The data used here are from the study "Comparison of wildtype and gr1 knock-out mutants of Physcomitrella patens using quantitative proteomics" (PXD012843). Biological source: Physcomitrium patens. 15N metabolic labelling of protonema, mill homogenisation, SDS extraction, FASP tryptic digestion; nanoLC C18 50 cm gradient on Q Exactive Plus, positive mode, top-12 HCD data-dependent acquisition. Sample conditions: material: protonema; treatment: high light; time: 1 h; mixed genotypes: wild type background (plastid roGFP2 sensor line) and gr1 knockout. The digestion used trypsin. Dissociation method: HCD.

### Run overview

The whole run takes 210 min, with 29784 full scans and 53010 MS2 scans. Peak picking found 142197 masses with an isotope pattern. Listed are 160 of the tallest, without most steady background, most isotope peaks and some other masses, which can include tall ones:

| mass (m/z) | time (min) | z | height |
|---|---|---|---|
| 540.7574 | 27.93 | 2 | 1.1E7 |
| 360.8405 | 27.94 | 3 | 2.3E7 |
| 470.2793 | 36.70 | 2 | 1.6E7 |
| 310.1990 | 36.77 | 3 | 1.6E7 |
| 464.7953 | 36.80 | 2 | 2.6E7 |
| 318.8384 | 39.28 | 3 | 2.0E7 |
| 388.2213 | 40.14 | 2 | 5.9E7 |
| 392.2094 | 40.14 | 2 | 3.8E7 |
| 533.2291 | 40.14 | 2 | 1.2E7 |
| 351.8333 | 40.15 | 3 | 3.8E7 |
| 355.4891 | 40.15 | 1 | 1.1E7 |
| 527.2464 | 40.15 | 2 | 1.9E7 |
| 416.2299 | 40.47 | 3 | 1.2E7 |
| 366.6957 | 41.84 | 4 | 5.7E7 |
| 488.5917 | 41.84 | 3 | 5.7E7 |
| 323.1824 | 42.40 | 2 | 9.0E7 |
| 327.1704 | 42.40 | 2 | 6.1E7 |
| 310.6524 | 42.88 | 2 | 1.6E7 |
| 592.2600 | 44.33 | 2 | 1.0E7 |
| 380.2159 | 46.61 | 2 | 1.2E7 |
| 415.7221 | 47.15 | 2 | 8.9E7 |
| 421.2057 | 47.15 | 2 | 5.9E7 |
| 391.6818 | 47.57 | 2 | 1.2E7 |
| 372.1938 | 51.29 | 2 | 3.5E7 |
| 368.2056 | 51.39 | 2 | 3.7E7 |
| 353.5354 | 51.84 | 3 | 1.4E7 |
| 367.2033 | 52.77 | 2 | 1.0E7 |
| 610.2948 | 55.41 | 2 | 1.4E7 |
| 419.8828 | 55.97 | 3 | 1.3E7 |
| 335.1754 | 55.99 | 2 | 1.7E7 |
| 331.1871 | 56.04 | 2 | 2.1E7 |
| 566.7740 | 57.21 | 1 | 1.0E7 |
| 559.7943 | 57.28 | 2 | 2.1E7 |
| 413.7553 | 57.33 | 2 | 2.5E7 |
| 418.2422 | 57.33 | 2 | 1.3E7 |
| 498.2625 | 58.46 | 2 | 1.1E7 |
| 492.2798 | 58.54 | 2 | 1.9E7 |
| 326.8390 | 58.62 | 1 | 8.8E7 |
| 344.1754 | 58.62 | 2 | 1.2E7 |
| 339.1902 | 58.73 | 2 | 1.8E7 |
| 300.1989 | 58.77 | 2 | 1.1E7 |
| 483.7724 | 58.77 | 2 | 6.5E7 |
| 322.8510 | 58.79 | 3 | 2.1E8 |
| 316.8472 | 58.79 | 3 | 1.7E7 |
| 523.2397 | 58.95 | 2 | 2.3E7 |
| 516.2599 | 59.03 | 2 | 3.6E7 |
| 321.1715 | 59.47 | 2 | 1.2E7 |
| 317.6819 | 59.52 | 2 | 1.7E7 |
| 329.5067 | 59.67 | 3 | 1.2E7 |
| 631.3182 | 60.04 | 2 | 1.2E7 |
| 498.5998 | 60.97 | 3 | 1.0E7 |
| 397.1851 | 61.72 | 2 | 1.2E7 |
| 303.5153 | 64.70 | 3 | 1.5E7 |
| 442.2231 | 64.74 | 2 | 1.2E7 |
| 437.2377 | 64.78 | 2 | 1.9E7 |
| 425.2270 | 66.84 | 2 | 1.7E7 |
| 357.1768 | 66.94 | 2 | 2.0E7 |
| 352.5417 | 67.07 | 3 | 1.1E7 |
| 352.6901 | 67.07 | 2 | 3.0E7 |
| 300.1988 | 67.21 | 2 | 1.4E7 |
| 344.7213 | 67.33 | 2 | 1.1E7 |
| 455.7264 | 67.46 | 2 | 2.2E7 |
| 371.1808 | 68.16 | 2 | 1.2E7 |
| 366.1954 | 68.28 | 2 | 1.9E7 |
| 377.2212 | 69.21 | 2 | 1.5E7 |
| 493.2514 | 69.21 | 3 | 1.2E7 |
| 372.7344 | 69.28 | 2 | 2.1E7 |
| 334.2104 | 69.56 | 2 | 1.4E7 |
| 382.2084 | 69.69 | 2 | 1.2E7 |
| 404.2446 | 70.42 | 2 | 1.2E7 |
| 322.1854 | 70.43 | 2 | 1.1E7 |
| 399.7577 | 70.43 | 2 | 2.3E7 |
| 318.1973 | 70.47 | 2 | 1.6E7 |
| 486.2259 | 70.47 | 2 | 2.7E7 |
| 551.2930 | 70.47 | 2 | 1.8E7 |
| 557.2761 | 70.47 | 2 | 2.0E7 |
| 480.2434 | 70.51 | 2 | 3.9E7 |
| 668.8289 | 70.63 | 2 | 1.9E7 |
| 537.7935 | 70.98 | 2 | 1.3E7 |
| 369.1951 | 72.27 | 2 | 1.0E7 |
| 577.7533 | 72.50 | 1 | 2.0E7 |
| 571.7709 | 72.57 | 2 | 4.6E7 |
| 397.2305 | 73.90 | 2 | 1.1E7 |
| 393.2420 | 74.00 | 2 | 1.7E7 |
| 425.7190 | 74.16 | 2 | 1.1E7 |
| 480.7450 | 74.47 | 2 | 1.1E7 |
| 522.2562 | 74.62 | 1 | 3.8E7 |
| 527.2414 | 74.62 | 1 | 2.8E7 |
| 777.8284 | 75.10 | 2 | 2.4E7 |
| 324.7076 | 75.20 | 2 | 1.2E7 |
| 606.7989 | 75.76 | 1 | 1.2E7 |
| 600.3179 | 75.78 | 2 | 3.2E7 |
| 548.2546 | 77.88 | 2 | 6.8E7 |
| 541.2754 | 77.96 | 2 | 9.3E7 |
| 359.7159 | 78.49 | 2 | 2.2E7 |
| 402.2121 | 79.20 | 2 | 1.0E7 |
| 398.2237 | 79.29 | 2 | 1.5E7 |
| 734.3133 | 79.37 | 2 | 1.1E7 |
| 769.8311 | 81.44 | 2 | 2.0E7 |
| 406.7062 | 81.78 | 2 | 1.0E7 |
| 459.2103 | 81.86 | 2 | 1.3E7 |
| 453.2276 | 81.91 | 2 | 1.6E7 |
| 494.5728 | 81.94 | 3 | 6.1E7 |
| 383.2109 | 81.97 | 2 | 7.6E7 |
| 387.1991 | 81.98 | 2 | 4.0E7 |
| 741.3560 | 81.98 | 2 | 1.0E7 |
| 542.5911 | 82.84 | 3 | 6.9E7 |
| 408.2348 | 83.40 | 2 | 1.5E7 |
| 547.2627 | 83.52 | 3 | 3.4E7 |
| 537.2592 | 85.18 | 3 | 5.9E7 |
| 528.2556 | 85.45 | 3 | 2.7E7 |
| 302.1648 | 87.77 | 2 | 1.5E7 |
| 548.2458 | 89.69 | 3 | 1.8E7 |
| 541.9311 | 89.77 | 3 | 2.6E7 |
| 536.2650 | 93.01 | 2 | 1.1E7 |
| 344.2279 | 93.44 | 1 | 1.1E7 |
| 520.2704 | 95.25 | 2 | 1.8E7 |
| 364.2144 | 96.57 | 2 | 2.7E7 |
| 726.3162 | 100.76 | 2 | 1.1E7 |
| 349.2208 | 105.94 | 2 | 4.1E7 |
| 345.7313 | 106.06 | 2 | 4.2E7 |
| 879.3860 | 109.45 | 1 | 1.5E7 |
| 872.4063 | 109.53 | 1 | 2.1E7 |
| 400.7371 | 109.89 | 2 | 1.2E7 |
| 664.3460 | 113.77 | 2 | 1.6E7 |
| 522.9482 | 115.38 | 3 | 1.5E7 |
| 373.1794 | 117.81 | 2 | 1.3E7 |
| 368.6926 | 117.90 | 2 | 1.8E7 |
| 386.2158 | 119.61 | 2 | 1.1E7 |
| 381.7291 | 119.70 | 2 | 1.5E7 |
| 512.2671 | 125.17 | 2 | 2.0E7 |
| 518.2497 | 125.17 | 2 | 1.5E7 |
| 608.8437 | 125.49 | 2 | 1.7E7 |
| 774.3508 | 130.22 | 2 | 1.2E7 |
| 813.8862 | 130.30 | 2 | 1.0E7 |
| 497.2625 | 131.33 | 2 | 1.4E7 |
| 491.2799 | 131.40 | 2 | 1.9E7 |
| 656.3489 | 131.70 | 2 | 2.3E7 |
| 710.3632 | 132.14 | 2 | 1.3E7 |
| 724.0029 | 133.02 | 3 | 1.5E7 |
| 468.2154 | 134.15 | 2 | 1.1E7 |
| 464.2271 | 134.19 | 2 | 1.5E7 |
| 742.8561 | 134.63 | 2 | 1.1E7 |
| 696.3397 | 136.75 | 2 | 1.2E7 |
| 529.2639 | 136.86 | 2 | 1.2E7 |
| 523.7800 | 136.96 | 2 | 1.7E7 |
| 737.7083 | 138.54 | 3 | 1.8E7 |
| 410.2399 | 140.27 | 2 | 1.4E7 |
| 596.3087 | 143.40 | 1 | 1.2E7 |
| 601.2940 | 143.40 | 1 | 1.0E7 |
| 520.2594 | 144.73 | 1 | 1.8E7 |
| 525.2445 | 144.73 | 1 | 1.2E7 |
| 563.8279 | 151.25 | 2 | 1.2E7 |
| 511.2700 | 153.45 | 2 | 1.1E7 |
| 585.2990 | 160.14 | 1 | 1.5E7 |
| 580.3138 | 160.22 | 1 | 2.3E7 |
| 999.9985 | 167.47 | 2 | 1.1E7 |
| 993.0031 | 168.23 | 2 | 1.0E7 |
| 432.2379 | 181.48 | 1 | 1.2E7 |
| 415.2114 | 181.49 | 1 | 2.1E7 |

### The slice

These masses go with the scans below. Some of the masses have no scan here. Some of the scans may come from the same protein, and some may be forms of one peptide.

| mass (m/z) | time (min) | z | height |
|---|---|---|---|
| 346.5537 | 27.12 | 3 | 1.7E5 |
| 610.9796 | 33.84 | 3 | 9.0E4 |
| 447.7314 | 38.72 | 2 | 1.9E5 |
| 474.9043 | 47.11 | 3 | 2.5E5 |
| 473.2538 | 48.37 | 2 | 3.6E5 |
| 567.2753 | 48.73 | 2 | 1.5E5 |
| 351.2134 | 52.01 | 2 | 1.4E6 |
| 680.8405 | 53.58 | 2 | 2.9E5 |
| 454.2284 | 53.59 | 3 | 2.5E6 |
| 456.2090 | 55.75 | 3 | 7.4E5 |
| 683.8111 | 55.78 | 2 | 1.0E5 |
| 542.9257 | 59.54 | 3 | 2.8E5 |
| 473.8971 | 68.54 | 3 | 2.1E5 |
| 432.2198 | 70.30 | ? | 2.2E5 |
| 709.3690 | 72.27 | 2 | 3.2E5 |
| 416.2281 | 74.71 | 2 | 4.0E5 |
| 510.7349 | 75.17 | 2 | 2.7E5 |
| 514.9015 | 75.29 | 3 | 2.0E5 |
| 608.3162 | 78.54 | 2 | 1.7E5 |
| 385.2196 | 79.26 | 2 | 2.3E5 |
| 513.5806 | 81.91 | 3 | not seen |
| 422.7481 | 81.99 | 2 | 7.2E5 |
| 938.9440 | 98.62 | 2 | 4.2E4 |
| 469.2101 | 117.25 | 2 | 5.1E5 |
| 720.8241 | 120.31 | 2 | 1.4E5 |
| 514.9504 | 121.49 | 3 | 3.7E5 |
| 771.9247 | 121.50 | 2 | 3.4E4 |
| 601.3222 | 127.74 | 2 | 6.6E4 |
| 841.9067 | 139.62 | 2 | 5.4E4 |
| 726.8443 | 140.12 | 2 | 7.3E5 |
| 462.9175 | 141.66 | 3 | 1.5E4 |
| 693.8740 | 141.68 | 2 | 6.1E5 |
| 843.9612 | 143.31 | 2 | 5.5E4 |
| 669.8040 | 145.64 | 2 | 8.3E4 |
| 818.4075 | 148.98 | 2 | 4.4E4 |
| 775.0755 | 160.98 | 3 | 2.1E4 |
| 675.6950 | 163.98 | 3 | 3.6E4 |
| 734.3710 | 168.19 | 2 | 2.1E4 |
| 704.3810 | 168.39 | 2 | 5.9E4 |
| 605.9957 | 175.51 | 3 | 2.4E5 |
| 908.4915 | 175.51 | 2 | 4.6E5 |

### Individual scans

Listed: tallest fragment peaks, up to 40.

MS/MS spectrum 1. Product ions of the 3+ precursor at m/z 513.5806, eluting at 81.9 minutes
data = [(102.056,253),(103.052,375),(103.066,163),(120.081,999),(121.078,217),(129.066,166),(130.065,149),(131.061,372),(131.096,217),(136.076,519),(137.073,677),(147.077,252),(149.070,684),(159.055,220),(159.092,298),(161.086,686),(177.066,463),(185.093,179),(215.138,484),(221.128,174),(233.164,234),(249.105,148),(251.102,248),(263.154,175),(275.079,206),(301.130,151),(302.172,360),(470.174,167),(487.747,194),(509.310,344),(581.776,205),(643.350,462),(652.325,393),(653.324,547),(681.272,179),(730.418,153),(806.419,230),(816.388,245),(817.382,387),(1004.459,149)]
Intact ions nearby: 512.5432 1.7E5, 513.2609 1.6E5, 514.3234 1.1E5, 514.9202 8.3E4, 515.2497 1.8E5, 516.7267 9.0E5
Possible identities:
1. QTFGMDEGEQLRK (90%)
Marked peaks: y6 (730.418), y8++ (487.747), y10++ (581.776), imm. E (102.056), imm. F (120.081)

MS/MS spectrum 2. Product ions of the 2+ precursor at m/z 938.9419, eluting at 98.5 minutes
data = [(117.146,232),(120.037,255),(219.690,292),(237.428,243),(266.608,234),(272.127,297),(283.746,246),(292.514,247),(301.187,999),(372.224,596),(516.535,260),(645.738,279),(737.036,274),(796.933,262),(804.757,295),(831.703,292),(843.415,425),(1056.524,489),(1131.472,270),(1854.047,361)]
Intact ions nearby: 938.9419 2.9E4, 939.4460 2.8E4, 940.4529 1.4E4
Possible identities:
1. STTTDTDVNVDADAVAPGK (60%)
Marked peaks: y3 (301.187), y4 (372.224), y9 (843.415), y11 (1056.524), b3-H2O (272.127), b11-H2O (1131.472)

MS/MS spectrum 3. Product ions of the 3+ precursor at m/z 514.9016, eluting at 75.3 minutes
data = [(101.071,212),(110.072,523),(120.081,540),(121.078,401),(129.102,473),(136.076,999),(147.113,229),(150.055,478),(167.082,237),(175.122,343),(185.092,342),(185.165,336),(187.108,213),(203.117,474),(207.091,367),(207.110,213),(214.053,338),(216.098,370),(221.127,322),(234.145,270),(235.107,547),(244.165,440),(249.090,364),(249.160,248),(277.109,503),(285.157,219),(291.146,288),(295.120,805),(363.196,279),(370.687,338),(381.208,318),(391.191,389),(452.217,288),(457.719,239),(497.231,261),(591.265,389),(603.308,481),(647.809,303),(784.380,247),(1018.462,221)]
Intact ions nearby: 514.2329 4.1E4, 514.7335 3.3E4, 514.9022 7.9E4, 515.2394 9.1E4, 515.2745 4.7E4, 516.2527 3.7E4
Possible identities:
1. TM[Oxidation]LYDYHVENGGK (99%)
Marked peaks: y1 (147.113), y6 (603.308), y7++ (370.687), y8++ (452.217), y9 (1018.462), y10++ (591.265), y11++ (647.809), b2 (249.090), y1-H2O (129.102), y2-NH3 (187.108), b2-CH4SO (185.092), imm. H (110.072), imm. Y (136.076)

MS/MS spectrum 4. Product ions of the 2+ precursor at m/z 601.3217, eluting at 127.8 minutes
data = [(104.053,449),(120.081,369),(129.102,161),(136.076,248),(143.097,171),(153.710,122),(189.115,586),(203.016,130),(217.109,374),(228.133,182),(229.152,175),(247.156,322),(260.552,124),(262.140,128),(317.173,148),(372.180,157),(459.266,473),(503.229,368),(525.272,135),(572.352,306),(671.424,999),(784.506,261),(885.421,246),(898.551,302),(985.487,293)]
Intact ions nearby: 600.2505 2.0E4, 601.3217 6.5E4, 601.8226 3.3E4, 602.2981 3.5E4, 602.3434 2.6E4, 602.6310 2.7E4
Possible identities:
1. MGDGGIVIGNLR (90%)
Marked peaks: y4 (459.266), y5 (572.352), y6 (671.424), y7 (784.506), y9 (898.551), GGI internal (228.133), imm. M (104.053)

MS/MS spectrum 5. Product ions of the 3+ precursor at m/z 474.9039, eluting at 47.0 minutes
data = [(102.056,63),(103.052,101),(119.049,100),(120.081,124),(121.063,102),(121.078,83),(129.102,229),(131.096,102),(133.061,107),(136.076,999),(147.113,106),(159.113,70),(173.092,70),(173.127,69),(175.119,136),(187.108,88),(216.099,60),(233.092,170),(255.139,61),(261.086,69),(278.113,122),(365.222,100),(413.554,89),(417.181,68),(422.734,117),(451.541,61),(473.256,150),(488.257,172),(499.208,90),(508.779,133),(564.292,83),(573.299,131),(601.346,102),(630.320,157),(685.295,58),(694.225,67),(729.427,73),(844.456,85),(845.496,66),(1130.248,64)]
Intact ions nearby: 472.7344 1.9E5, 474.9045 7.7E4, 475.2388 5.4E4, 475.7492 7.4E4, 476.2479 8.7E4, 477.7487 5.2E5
Possible identities:
1. YNEATDKLNQAR (99%)
Marked peaks: y1 (175.119), y4 (488.257), y5 (601.346), y6 (729.427), y6++ (365.222), y7 (844.456), y7++ (422.734), y8++ (473.256), y9++ (508.779), y10++ (573.299), y11++ (630.320), b2 (278.113), y10-H2O++ (564.292), b2-NH3 (261.086), AT internal (173.092), imm. E (102.056), imm. Y (136.076)

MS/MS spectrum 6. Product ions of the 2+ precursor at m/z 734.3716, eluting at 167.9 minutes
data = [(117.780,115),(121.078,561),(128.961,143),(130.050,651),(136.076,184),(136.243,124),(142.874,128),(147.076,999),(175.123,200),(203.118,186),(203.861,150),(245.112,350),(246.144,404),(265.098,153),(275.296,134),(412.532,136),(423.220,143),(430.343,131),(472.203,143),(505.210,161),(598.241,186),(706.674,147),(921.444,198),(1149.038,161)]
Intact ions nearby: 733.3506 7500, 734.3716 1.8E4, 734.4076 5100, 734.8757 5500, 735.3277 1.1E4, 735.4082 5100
Possible identities: no reliable match

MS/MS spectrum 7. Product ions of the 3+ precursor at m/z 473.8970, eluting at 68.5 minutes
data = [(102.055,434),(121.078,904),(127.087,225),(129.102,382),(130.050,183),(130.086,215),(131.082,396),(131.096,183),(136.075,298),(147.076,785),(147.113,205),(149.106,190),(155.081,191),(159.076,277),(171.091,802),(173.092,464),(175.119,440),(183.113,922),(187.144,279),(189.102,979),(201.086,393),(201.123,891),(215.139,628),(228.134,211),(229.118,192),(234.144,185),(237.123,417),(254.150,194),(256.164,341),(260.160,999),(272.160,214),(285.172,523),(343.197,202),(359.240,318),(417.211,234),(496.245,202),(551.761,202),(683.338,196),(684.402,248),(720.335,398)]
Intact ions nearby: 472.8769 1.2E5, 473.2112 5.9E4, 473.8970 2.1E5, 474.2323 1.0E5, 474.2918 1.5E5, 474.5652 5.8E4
Possible identities:
1. EVAESALDAHYSK (95%)
Marked peaks: y1 (147.113), y2 (234.144), y6 (720.335), y7++ (417.211), y9++ (496.245), b2 (229.118), y1-H2O (129.102), y1-NH3 (130.086), y10-H2O++ (551.761), a1 (102.055), a2 (201.123), a3 (272.160), imm. Y (136.075)

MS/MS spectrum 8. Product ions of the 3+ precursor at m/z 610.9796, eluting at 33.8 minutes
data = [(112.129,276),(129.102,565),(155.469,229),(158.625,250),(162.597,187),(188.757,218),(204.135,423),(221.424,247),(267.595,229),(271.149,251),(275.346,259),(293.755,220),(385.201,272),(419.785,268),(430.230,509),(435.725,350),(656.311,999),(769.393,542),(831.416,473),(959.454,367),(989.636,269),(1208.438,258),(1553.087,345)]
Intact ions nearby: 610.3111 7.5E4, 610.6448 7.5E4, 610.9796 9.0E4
Possible identities:
1. RNPSSNLTQDGTKPEGK via the M+2 peak (90%)
Marked peaks: y2 (204.135), y4 (430.230), y8 (831.416), b2 (271.149), b6 (656.311), b7 (769.393), b7++ (385.201), b8++ (435.725), y1-H2O (129.102)

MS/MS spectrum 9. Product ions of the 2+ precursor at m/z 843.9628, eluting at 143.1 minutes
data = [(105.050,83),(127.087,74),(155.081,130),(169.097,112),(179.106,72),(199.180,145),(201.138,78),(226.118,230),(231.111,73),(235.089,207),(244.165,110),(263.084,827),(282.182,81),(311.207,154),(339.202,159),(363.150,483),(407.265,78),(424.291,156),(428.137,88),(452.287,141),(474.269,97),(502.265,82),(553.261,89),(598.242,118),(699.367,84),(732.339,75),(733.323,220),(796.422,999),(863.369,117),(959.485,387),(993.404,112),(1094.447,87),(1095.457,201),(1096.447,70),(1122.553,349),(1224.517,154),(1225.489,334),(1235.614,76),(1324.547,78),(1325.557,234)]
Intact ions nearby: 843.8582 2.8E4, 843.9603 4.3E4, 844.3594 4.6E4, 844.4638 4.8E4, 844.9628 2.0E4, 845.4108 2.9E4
Possible identities:
1. ILGPALYYPPTGEAPK (90%)
Marked peaks: y2 (244.165), y7 (699.367), y8 (796.422), y9 (959.485), y10 (1122.553), b5 (452.287), y10-NH3++ (553.261), a2 (199.180), a5 (424.291), GPA internal (226.118), PAL internal (282.182), LGPA internal (339.202)

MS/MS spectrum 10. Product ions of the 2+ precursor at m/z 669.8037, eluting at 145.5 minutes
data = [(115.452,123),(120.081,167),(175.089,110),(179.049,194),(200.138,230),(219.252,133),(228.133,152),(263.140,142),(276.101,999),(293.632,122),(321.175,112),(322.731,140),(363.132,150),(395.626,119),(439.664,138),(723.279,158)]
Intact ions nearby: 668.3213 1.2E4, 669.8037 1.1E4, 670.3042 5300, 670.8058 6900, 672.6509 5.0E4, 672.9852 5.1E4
Possible identities:
1. NIGEITSGGFSPC[Carbamidomethyl] (85%)
Marked peaks: y1 (179.049), y2 (276.101), y3 (363.132), b2 (228.133), a2 (200.138), imm. F (120.081)

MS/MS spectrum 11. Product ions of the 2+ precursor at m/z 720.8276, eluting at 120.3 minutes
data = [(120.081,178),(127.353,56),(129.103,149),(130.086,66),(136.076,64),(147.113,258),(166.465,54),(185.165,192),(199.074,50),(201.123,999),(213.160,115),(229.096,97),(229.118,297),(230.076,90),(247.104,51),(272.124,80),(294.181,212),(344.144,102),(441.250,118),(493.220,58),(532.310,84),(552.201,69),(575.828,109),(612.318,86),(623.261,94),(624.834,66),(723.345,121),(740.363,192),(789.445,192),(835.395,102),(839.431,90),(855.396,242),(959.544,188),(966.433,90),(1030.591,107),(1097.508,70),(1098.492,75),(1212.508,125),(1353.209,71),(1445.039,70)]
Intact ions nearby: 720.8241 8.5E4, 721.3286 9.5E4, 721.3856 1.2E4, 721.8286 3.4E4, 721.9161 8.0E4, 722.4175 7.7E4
Possible identities:
1. DLDNQDQGNFFK (99%)
Marked peaks: y1 (147.113), y2 (294.181), y3 (441.250), y5 (612.318), y6 (740.363), y7 (855.396), y9 (1097.508), b2 (229.118), b3 (344.144), y1-H2O (129.103), y1-NH3 (130.086), y6-NH3 (723.345), y8-NH3 (966.433), a2 (201.123), DN internal (230.076), imm. F (120.081)

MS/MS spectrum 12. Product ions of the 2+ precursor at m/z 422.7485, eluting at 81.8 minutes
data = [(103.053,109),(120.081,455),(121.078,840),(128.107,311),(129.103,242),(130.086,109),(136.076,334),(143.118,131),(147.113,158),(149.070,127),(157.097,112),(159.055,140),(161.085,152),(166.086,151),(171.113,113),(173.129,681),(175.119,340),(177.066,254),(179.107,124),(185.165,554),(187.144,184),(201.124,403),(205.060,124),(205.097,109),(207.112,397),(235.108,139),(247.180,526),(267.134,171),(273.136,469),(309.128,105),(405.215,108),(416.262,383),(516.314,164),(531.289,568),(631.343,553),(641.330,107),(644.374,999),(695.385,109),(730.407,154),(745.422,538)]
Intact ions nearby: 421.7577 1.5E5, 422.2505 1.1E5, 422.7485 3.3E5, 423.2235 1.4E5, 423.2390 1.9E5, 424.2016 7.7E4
Possible identities:
1. VTIDQLR (95%)
Marked peaks: y1 (175.119), y3 (416.262), y4 (531.289), y5 (644.374), y6 (745.422), b2 (201.124), a2 (173.129)

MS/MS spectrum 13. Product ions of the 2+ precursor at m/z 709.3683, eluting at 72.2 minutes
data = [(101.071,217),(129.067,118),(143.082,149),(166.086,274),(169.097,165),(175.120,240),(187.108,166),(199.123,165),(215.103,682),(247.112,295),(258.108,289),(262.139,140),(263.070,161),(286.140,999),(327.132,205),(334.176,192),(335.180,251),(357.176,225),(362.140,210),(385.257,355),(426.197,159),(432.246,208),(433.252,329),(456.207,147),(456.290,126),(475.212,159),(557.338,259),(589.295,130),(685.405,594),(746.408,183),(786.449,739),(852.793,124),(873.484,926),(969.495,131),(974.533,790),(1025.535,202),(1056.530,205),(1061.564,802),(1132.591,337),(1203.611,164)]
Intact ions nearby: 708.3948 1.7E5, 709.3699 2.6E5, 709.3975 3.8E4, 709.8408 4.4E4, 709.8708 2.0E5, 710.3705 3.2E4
Possible identities:
1. VDAASTSTGATAPIR (99%)
Marked peaks: y1 (175.120), y3 (385.257), y4 (456.290), y5 (557.338), y7 (685.405), y8 (786.449), y9 (873.484), y10 (974.533), y11 (1061.564), y12 (1132.591), y13 (1203.611), b2 (215.103), b3 (286.140), b4 (357.176), b5-H2O (426.197), a2 (187.108), GA-CO internal (101.071), GA internal (129.067), AA internal (143.082), AP internal (169.097), DAA internal (258.108)

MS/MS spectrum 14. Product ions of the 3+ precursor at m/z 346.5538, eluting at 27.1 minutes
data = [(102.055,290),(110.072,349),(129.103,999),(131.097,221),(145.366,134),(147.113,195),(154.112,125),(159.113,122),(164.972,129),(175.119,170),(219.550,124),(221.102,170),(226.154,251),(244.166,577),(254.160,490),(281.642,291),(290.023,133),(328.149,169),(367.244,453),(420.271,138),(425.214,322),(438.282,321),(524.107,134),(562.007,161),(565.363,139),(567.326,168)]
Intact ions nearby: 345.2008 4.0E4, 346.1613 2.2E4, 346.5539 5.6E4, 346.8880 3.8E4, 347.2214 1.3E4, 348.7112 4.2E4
Possible identities:
1. RPLAEVKPK (99%)
Marked peaks: y1 (147.113), y2 (244.166), b2 (254.160), b3 (367.244), b4 (438.282), b5 (567.326), y1-H2O (129.103), y2-H2O (226.154), b3-H2O++ (175.119), b4-H2O (420.271), imm. E (102.055)

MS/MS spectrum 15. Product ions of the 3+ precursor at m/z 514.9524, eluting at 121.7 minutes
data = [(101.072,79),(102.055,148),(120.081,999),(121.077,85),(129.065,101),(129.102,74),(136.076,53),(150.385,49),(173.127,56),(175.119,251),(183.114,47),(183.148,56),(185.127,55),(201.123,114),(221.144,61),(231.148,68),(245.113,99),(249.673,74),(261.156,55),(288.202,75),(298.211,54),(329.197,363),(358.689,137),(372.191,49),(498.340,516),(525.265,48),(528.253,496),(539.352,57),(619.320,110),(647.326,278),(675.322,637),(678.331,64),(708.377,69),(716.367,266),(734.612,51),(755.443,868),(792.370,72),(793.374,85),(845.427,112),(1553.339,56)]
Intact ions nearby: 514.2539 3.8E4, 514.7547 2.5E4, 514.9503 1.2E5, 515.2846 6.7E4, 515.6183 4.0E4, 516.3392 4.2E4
Possible identities:
1. RAEGNFLGAEPILR (99%)
Marked peaks: y1 (175.119), y2 (288.202), y4 (498.340), y4++ (249.673), y7 (755.443), b5 (528.253), b6 (675.322), b8 (845.427), b12-H2O++ (619.320), a3 (329.197), a6 (647.326), GA-CO internal (101.072), GA internal (129.065), imm. E (102.055), imm. F (120.081)

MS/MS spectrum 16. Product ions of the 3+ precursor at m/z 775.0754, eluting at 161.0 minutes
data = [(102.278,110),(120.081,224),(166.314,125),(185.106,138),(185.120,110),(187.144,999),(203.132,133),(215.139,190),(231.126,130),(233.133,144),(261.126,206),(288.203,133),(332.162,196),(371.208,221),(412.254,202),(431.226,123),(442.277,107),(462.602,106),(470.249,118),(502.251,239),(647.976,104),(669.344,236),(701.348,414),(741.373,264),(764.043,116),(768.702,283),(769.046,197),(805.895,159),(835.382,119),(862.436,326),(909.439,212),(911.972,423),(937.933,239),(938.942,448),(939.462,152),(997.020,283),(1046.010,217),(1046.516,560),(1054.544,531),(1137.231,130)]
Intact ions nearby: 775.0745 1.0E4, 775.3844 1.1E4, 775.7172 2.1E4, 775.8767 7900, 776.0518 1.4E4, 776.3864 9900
Possible identities:
1. TLDGLVLEPLREENYYEIR via the M+1 peak (90%)
Marked peaks: y2 (288.203), y11++ (741.373), y12++ (805.895), y13++ (862.436), y14++ (911.972), y16++ (997.020), y17++ (1054.544), b2 (215.139), a2 (187.144)

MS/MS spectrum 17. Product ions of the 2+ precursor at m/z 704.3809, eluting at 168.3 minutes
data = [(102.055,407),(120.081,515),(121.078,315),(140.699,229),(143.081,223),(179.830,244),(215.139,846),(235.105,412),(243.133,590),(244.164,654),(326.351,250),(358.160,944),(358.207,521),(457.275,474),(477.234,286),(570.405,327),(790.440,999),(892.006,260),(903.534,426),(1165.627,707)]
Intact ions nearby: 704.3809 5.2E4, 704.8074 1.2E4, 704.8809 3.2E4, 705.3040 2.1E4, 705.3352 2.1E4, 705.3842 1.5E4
Possible identities:
1. LEDFISFVVNPK (99%)
Marked peaks: y2 (244.164), y3 (358.207), y4 (457.275), y7 (790.440), y8 (903.534), y10 (1165.627), b2 (243.133), b3 (358.160), a2 (215.139), SF internal (235.105), imm. E (102.055), imm. F (120.081)

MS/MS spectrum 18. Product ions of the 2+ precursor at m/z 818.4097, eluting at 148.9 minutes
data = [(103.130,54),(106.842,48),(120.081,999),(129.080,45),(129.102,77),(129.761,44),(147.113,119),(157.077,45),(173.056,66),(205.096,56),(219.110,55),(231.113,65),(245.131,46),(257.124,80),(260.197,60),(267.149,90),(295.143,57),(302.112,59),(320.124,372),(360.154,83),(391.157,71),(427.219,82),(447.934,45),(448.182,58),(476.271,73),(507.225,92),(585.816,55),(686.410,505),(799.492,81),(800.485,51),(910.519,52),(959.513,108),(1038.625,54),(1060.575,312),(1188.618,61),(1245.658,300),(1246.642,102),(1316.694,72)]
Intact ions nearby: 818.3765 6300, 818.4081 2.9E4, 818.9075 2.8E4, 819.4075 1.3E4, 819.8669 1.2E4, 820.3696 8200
Possible identities:
1. DGFAGQTC[Carbamidomethyl]LPISEIK (99%)
Marked peaks: y1 (147.113), y2 (260.197), y4 (476.271), y6 (686.410), y7 (799.492), y8 (959.513), y9 (1060.575), y10 (1188.618), y11 (1245.658), y12 (1316.694), b2 (173.056), b3 (320.124), b4 (391.157), b5 (448.182), y1-H2O (129.102), y10-H2O++ (585.816), b3-H2O (302.112), GF internal (205.096), AGQ internal (257.124), PISE internal (427.219), imm. F (120.081)

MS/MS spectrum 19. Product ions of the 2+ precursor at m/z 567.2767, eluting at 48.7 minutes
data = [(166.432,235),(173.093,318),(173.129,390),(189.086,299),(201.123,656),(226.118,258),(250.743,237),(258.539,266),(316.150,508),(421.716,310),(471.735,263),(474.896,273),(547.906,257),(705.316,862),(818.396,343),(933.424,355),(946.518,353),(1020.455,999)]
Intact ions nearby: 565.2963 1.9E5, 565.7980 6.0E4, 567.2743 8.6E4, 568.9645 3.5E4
Possible identities:
1. ISDINSEEAR (90%)
Marked peaks: y6 (705.316), y7 (818.396), y8 (933.424), y9 (1020.455), b2 (201.123), b3 (316.150), a2 (173.129)

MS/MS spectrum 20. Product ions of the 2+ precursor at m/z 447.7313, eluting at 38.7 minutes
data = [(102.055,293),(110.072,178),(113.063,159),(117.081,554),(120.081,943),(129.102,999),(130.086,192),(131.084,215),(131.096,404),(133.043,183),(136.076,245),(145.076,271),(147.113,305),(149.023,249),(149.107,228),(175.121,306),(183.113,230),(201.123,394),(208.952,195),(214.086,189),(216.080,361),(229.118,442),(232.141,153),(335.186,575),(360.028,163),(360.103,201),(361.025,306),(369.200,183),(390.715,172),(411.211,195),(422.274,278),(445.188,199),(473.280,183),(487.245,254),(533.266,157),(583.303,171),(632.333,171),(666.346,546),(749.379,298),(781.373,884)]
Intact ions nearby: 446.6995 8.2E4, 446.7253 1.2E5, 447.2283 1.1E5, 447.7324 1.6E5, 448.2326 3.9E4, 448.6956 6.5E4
Possible identities:
1. LDEDFKK (95%)
Marked peaks: y1 (147.113), y3 (422.274), y5 (666.346), y6 (781.373), b2 (229.118), y1-H2O (129.102), y1-NH3 (130.086), a2 (201.123), DED internal (360.103), imm. E (102.055), imm. F (120.081)

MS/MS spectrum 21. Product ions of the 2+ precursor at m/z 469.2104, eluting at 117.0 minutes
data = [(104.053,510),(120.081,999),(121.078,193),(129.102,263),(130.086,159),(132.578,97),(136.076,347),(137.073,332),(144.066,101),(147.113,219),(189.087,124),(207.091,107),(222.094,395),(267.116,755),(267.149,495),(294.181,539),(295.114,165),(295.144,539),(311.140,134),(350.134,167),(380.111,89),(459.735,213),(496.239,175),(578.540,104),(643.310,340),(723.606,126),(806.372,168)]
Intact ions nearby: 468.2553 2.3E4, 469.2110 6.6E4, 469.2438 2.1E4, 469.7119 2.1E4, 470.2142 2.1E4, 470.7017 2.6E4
Possible identities:
1. MYFSDFK (99%)
Marked peaks: y1 (147.113), y2 (294.181), y4 (496.239), y5 (643.310), y6 (806.372), b2 (295.114), y1-H2O (129.102), y1-NH3 (130.086), a2 (267.116), YF internal (311.140), FSD internal (350.134), imm. M (104.053), imm. F (120.081), imm. Y (136.076)

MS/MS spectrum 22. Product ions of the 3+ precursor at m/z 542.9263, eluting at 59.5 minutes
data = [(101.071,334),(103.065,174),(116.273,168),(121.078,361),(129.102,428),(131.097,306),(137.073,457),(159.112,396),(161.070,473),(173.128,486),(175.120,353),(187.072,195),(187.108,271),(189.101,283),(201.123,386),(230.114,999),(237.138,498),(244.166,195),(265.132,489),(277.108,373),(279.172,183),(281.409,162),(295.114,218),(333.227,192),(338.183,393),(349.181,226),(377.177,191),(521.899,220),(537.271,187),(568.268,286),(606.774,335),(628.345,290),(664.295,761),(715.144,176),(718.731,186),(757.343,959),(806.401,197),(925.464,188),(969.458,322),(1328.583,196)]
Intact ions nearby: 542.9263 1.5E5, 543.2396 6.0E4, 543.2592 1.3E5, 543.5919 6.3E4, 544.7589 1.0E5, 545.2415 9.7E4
Possible identities:
1. ISVDNEDGTKTEYR (99%)
Marked peaks: y1 (175.120), y2 (338.183), y4 (568.268), y8 (969.458), y10++ (606.774), y11++ (664.295), y13++ (757.343), b2 (201.123), a2 (173.128)

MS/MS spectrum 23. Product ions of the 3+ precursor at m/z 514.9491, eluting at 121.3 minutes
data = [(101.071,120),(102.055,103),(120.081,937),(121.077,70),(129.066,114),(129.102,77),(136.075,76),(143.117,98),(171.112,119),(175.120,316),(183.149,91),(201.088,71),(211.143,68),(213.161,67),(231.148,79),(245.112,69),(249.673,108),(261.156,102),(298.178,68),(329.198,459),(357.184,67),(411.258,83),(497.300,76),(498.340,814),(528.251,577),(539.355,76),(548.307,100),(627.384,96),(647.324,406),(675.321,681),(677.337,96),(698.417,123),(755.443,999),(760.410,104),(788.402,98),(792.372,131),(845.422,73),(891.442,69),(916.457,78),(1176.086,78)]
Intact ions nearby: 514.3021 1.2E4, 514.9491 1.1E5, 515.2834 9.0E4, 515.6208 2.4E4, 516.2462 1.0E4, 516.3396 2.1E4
The same precursor as scan 15 and at about the same time. Shared peaks include that scan's b5, b6, b8, y1, y4, y4++ and y7.
Possible identities:
1. RAEGNFLGAEPILR (99%)
Marked peaks: y1 (175.120), y4 (498.340), y4++ (249.673), y5 (627.384), y6 (698.417), y7 (755.443), b3 (357.184), b5 (528.251), b6 (675.321), b7 (788.402), b8 (845.422), b9 (916.457), a3 (329.198), a6 (647.324), a7 (760.410), GA-CO internal (101.071), GA internal (129.066), LG-CO internal (143.117), LG internal (171.112), PI-CO internal (183.149), AE internal (201.088), PI internal (211.143), imm. E (102.055), imm. F (120.081)

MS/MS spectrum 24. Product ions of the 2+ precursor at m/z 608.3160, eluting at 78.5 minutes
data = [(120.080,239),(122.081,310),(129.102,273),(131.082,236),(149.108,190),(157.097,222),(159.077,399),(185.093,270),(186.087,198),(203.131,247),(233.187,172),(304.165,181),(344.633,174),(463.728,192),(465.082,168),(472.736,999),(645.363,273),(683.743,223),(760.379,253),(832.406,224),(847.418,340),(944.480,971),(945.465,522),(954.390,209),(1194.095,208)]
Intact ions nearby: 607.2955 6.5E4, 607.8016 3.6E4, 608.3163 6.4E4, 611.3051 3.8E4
Possible identities:
1. SAIPSDGELQAK (90%)
Marked peaks: y6 (645.363), y7 (760.379), y8 (847.418), y9 (944.480), y9++ (472.736), b2 (159.077), y1-H2O (129.102), y9-H2O++ (463.728), a2 (131.082), PS-CO internal (157.097), PS internal (185.093)

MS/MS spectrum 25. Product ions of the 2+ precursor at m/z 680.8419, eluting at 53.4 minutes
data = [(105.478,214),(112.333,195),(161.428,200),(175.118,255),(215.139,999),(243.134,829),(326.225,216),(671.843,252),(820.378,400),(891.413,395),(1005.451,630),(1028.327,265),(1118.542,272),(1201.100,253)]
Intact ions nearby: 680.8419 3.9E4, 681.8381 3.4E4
Possible identities:
1. ELINAADEDSKR (90%)
Marked peaks: y1 (175.118), y7 (820.378), y8 (891.413), y9 (1005.451), y10 (1118.542), b2 (243.134), a2 (215.139)

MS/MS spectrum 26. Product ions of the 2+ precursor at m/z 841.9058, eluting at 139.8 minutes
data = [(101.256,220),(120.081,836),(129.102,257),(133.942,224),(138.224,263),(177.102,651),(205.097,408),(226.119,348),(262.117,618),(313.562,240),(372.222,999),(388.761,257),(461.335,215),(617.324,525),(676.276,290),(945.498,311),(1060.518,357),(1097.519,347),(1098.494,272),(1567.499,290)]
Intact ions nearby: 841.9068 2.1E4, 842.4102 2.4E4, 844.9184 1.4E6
Possible identities:
1. GFGFDVDNTIGSTPQK (90%)
Marked peaks: y3 (372.222), y6 (617.324), y9 (945.498), y10 (1060.518), b2 (205.097), b3 (262.117), y1-H2O (129.102), a2 (177.102), PQ internal (226.119), imm. F (120.081)

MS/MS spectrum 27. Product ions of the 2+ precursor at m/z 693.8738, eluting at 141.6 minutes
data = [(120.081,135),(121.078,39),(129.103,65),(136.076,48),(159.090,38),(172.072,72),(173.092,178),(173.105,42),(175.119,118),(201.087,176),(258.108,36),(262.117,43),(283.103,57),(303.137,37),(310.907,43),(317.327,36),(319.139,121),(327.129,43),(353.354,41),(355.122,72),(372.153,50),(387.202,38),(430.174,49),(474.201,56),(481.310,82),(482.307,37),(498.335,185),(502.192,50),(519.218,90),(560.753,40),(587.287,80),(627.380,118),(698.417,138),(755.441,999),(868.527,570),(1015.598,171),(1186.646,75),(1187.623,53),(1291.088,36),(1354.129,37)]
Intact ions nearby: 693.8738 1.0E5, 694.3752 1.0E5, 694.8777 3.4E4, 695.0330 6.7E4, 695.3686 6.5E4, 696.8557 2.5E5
Relative to scan 23, this peptide measures about 156.09 Da lighter. The peaks in common include scan 23's y1, y4, y5, y6 and y7. Moved by the same mass: that scan's b3 to 201.087 (b2 here), b5 to 372.153 (b4 here), b6 to 519.218 (b5 here).
Possible identities:
1. AEGNFLGAEPILR (99%)
Marked peaks: y1 (175.119), y4 (498.335), y5 (627.380), y6 (698.417), y7 (755.441), y8 (868.527), y9 (1015.598), y11 (1186.646), b2 (201.087), b3 (258.108), b4 (372.153), b5 (519.218), y4-NH3 (481.310), b4-NH3 (355.122), b5-NH3 (502.192), a2 (173.092), GN internal (172.072), NF internal (262.117), GNF internal (319.139), imm. F (120.081)

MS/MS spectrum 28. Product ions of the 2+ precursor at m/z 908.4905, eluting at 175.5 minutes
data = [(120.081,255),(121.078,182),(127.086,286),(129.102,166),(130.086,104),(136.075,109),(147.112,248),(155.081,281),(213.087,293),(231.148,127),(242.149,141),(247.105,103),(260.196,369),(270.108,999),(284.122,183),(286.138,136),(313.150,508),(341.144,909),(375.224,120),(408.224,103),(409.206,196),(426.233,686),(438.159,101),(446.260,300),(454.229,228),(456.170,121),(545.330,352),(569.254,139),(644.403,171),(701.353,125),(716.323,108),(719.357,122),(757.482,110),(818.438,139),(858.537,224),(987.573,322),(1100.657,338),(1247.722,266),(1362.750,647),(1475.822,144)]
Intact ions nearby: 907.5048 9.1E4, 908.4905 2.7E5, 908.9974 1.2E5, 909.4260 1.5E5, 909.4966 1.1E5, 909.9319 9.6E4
Possible identities:
1. GPDAIDFLETLVVADIK (99%)
Marked peaks: y1 (147.112), y2 (260.196), y3 (375.224), y4 (446.260), y5 (545.330), y7 (757.482), y9 (987.573), y10 (1100.657), y11 (1247.722), y12 (1362.750), y13 (1475.822), b2 (155.081), b3 (270.108), b4 (341.144), b5 (454.229), b6 (569.254), b7 (716.323), y1-H2O (129.102), y1-NH3 (130.086), a2 (127.086), a4 (313.150), a5 (426.233), PD internal (213.087), PDA internal (284.122), VAD internal (286.138), imm. F (120.081)

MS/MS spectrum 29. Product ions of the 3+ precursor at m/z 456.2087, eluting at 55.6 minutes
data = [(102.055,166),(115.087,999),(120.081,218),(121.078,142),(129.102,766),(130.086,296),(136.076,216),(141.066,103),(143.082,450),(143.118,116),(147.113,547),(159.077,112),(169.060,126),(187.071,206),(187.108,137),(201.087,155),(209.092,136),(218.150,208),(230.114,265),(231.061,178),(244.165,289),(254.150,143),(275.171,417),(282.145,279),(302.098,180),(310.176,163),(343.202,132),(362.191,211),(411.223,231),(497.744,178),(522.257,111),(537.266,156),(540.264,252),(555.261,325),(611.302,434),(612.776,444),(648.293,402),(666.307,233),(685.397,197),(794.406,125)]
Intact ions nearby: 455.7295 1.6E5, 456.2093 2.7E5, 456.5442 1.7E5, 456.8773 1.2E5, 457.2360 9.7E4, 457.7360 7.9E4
Possible identities:
1. AADDAEKEFDGAK (99%)
Marked peaks: y1 (147.113), y2 (218.150), y3 (275.171), y5 (537.266), y6 (666.307), y7 (794.406), y9++ (497.744), y10++ (555.261), y11++ (612.776), y12++ (648.293), b2 (143.082), y1-H2O (129.102), y1-NH3 (130.086), a2 (115.087), a3 (230.114), AD-CO internal (159.077), AD internal (187.071), AE internal (201.087), DD internal (231.061), ADD internal (302.098), imm. E (102.055), imm. F (120.081)

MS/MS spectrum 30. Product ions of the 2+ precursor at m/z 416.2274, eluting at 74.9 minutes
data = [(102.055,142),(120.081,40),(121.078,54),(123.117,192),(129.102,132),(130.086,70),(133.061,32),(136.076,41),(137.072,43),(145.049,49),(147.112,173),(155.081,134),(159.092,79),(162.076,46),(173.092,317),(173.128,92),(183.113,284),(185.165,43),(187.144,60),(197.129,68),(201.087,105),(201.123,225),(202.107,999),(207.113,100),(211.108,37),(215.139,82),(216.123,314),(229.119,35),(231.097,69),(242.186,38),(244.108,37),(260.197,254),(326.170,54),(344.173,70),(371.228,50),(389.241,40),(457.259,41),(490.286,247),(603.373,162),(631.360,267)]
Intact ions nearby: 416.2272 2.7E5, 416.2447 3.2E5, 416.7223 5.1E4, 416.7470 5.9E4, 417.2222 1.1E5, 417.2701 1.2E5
Possible identities:
1. EAIEELK (30%)
2. AEIEELK (10%)
3. AELEELK (10%)
4. AELEEIK (10%)
Marked peaks, taking the likeliest candidate: y1 (147.112), y2 (260.197), y3 (389.241), y5 (631.360), b2 (201.087), y1-H2O (129.102), y1-NH3 (130.086), y2-H2O (242.186), y3-H2O (371.228), a1 (102.055), a2 (173.092)

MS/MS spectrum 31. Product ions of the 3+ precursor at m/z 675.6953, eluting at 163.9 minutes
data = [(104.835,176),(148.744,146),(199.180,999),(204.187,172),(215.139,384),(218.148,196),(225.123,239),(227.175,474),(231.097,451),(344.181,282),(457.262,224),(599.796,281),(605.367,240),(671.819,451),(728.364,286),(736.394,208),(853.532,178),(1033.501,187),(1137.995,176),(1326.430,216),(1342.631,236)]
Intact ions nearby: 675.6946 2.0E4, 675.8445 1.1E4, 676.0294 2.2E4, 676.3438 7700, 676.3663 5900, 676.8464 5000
Possible identities:
1. LITELIGSPEDHDLGFLR (90%)
Marked peaks: y5 (605.367), y10++ (599.796), y12 (1342.631), y12++ (671.819), y13++ (728.364), b2 (227.175), b4 (457.262), a2 (199.180), IT internal (215.139), TE internal (231.097), ITE internal (344.181)

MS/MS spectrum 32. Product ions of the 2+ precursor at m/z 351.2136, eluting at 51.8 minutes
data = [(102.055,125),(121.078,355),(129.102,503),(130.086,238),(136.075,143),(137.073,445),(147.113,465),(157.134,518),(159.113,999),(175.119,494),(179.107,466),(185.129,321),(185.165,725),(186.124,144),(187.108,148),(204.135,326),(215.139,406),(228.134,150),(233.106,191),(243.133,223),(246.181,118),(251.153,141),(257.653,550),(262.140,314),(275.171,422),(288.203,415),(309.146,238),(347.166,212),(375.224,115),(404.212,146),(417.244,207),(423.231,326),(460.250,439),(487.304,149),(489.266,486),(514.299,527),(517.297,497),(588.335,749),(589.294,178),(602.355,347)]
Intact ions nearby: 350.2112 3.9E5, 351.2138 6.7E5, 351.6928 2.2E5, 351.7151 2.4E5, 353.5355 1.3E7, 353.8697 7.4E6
Possible identities:
1. LALEAGK (99%)
Marked peaks: y1 (147.113), y2 (204.135), y3 (275.171), y4 (404.212), y5 (517.297), y6 (588.335), b2 (185.129), y1-H2O (129.102), y1-NH3 (130.086), y2-H2O (186.124), y2-NH3 (187.108), a2 (157.134), imm. E (102.055)

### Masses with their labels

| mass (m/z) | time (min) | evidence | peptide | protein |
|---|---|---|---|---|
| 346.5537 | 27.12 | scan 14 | RPLAEVKPK | Peptidase M50 domain-containing protein (A0A2K1IGR6) |
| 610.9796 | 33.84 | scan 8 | RNPSSNLTQDGTKPEGK via the M+2 peak | Uncharacterized protein (A0A2K1IRC2) |
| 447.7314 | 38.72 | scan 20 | LDEDFKK | Peptidase M50 domain-containing protein (A0A2K1IGR6) |
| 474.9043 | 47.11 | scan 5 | YNEATDKLNQAR | atpF |
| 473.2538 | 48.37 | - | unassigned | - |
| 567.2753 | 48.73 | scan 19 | ISDINSEEAR | PHYPADRAFT_213576 |
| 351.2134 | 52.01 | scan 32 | LALEAGK | Large ribosomal subunit protein uL11c (A0A2K1JYT2) |
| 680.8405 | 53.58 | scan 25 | ELINAADEDSKR | atpF |
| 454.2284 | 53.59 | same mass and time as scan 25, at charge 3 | ELINAADEDSKR | atpF |
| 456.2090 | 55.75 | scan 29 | AADDAEKEFDGAK | Uncharacterized protein (A0A2K1J055) |
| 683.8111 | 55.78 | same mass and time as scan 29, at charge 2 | AADDAEKEFDGAK | Uncharacterized protein (A0A2K1J055) |
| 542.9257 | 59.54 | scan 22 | ISVDNEDGTKTEYR | rRNA 2'-O-methyltransferase fibrillarin (A9TM73) |
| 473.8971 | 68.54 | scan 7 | EVAESALDAHYSK | Uncharacterized protein (A0A2K1J055) |
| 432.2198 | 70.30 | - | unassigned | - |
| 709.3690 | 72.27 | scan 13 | VDAASTSTGATAPIR | Uncharacterized protein (A0A2K1IRC2) |
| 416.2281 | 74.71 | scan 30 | EAIEELK (only a guess) | - |
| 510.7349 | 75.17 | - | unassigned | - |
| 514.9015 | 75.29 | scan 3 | TM[Oxidation]LYDYHVENGGK | Aminomethyltransferase (A0A2K1JQF2) |
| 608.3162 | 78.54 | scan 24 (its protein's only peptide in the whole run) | SAIPSDGELQAK | DEK-C domain-containing protein (A0A7I4ARD5) (rests on one peptide) |
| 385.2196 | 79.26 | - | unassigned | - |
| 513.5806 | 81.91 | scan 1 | QTFGMDEGEQLRK | GRAM domain-containing protein (A0A2K1IMD1) |
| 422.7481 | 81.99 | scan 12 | VTIDQLR | Large ribosomal subunit protein uL11c (A0A2K1JYT2) |
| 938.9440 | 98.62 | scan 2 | STTTDTDVNVDADAVAPGK (uncertain) | PHYPADRAFT_213576, if the peptide is right |
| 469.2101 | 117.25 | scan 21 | MYFSDFK | Aminomethyltransferase (A0A2K1JQF2) |
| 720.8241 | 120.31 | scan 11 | DLDNQDQGNFFK | Peptidase M50 domain-containing protein (A0A2K1IGR6) |
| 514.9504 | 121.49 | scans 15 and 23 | RAEGNFLGAEPILR | Aminomethyltransferase (A0A2K1JQF2) |
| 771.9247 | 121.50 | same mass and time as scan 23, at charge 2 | RAEGNFLGAEPILR | Aminomethyltransferase (A0A2K1JQF2) |
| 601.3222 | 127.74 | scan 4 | MGDGGIVIGNLR | Peptidase M50 domain-containing protein (A0A2K1IGR6) |
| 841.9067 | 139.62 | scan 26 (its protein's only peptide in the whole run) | GFGFDVDNTIGSTPQK | Protein-ribulosamine 3-kinase, chloroplastic (A9SIW1) (rests on one peptide) |
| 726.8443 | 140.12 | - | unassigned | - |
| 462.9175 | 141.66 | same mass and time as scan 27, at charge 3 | AEGNFLGAEPILR | Aminomethyltransferase (A0A2K1JQF2) |
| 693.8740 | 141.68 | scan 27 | AEGNFLGAEPILR | Aminomethyltransferase (A0A2K1JQF2) |
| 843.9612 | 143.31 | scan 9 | ILGPALYYPPTGEAPK | Phosphoinositide phospholipase C (A9TA87) |
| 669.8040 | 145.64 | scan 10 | NIGEITSGGFSPC[Carbamidomethyl] | Aminomethyltransferase (A0A2K1JQF2) |
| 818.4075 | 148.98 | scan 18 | DGFAGQTC[Carbamidomethyl]LPISEIK | Phosphoinositide phospholipase C (A9TA87) |
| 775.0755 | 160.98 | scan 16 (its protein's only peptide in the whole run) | TLDGLVLEPLREENYYEIR via the M+1 peak | ER membrane protein complex subunit 7 beta-sandwich domain-containing protein (A9T5F3) (rests on one peptide) |
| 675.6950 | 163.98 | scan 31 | LITELIGSPEDHDLGFLR | MPK4b |
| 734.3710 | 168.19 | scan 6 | unassigned | - |
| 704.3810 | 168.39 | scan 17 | LEDFISFVVNPK | Phosphoinositide phospholipase C (A9TA87) |
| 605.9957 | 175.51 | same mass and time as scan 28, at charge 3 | GPDAIDFLETLVVADIK | Aminomethyltransferase (A0A2K1JQF2) |
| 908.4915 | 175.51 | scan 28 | GPDAIDFLETLVVADIK | Aminomethyltransferase (A0A2K1JQF2) |

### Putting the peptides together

- Scans 3, 10, 15, 21, 23, 27 and 28: 6 peptides of Aminomethyltransferase (LOC112289169, A0A2K1JQF2). These scans cover residues 43-55, 98-114, 210-216, 306-319 and 352-364 of its 413 residues.
- Scans 4, 11, 14 and 20: 4 peptides of Peptidase M50 domain-containing protein (LOC112276841, A0A2K1IGR6). These scans cover residues 108-114, 138-149 and 199-219 of its 572 residues.
- Scans 5 and 25: 2 peptides of ATP synthase subunit b, chloroplastic (atpF, Q6YXK2). These scans cover residues 71-82 and 109-120 of its 184 residues.
- Scans 7 and 29: 2 peptides of Uncharacterized protein (LOC112295030, A0A2K1J055). These scans cover residues 94-106 and 206-218 of its 348 residues.
- Scans 8 and 13: 2 peptides of Uncharacterized protein (LOC112274184, A0A2K1IRC2). These scans cover residues 274-305 of its 387 residues.
- Scans 9, 17 and 18: 3 peptides of Phosphoinositide phospholipase C (LOC112273218, A9TA87). These scans cover residues 80-91, 214-229 and 544-558 of its 616 residues.
- Scans 12 and 32: 2 peptides of Large ribosomal subunit protein uL11c (LOC112287205, A0A2K1JYT2). These scans cover residues 120-126 and 209-215 of its 261 residues.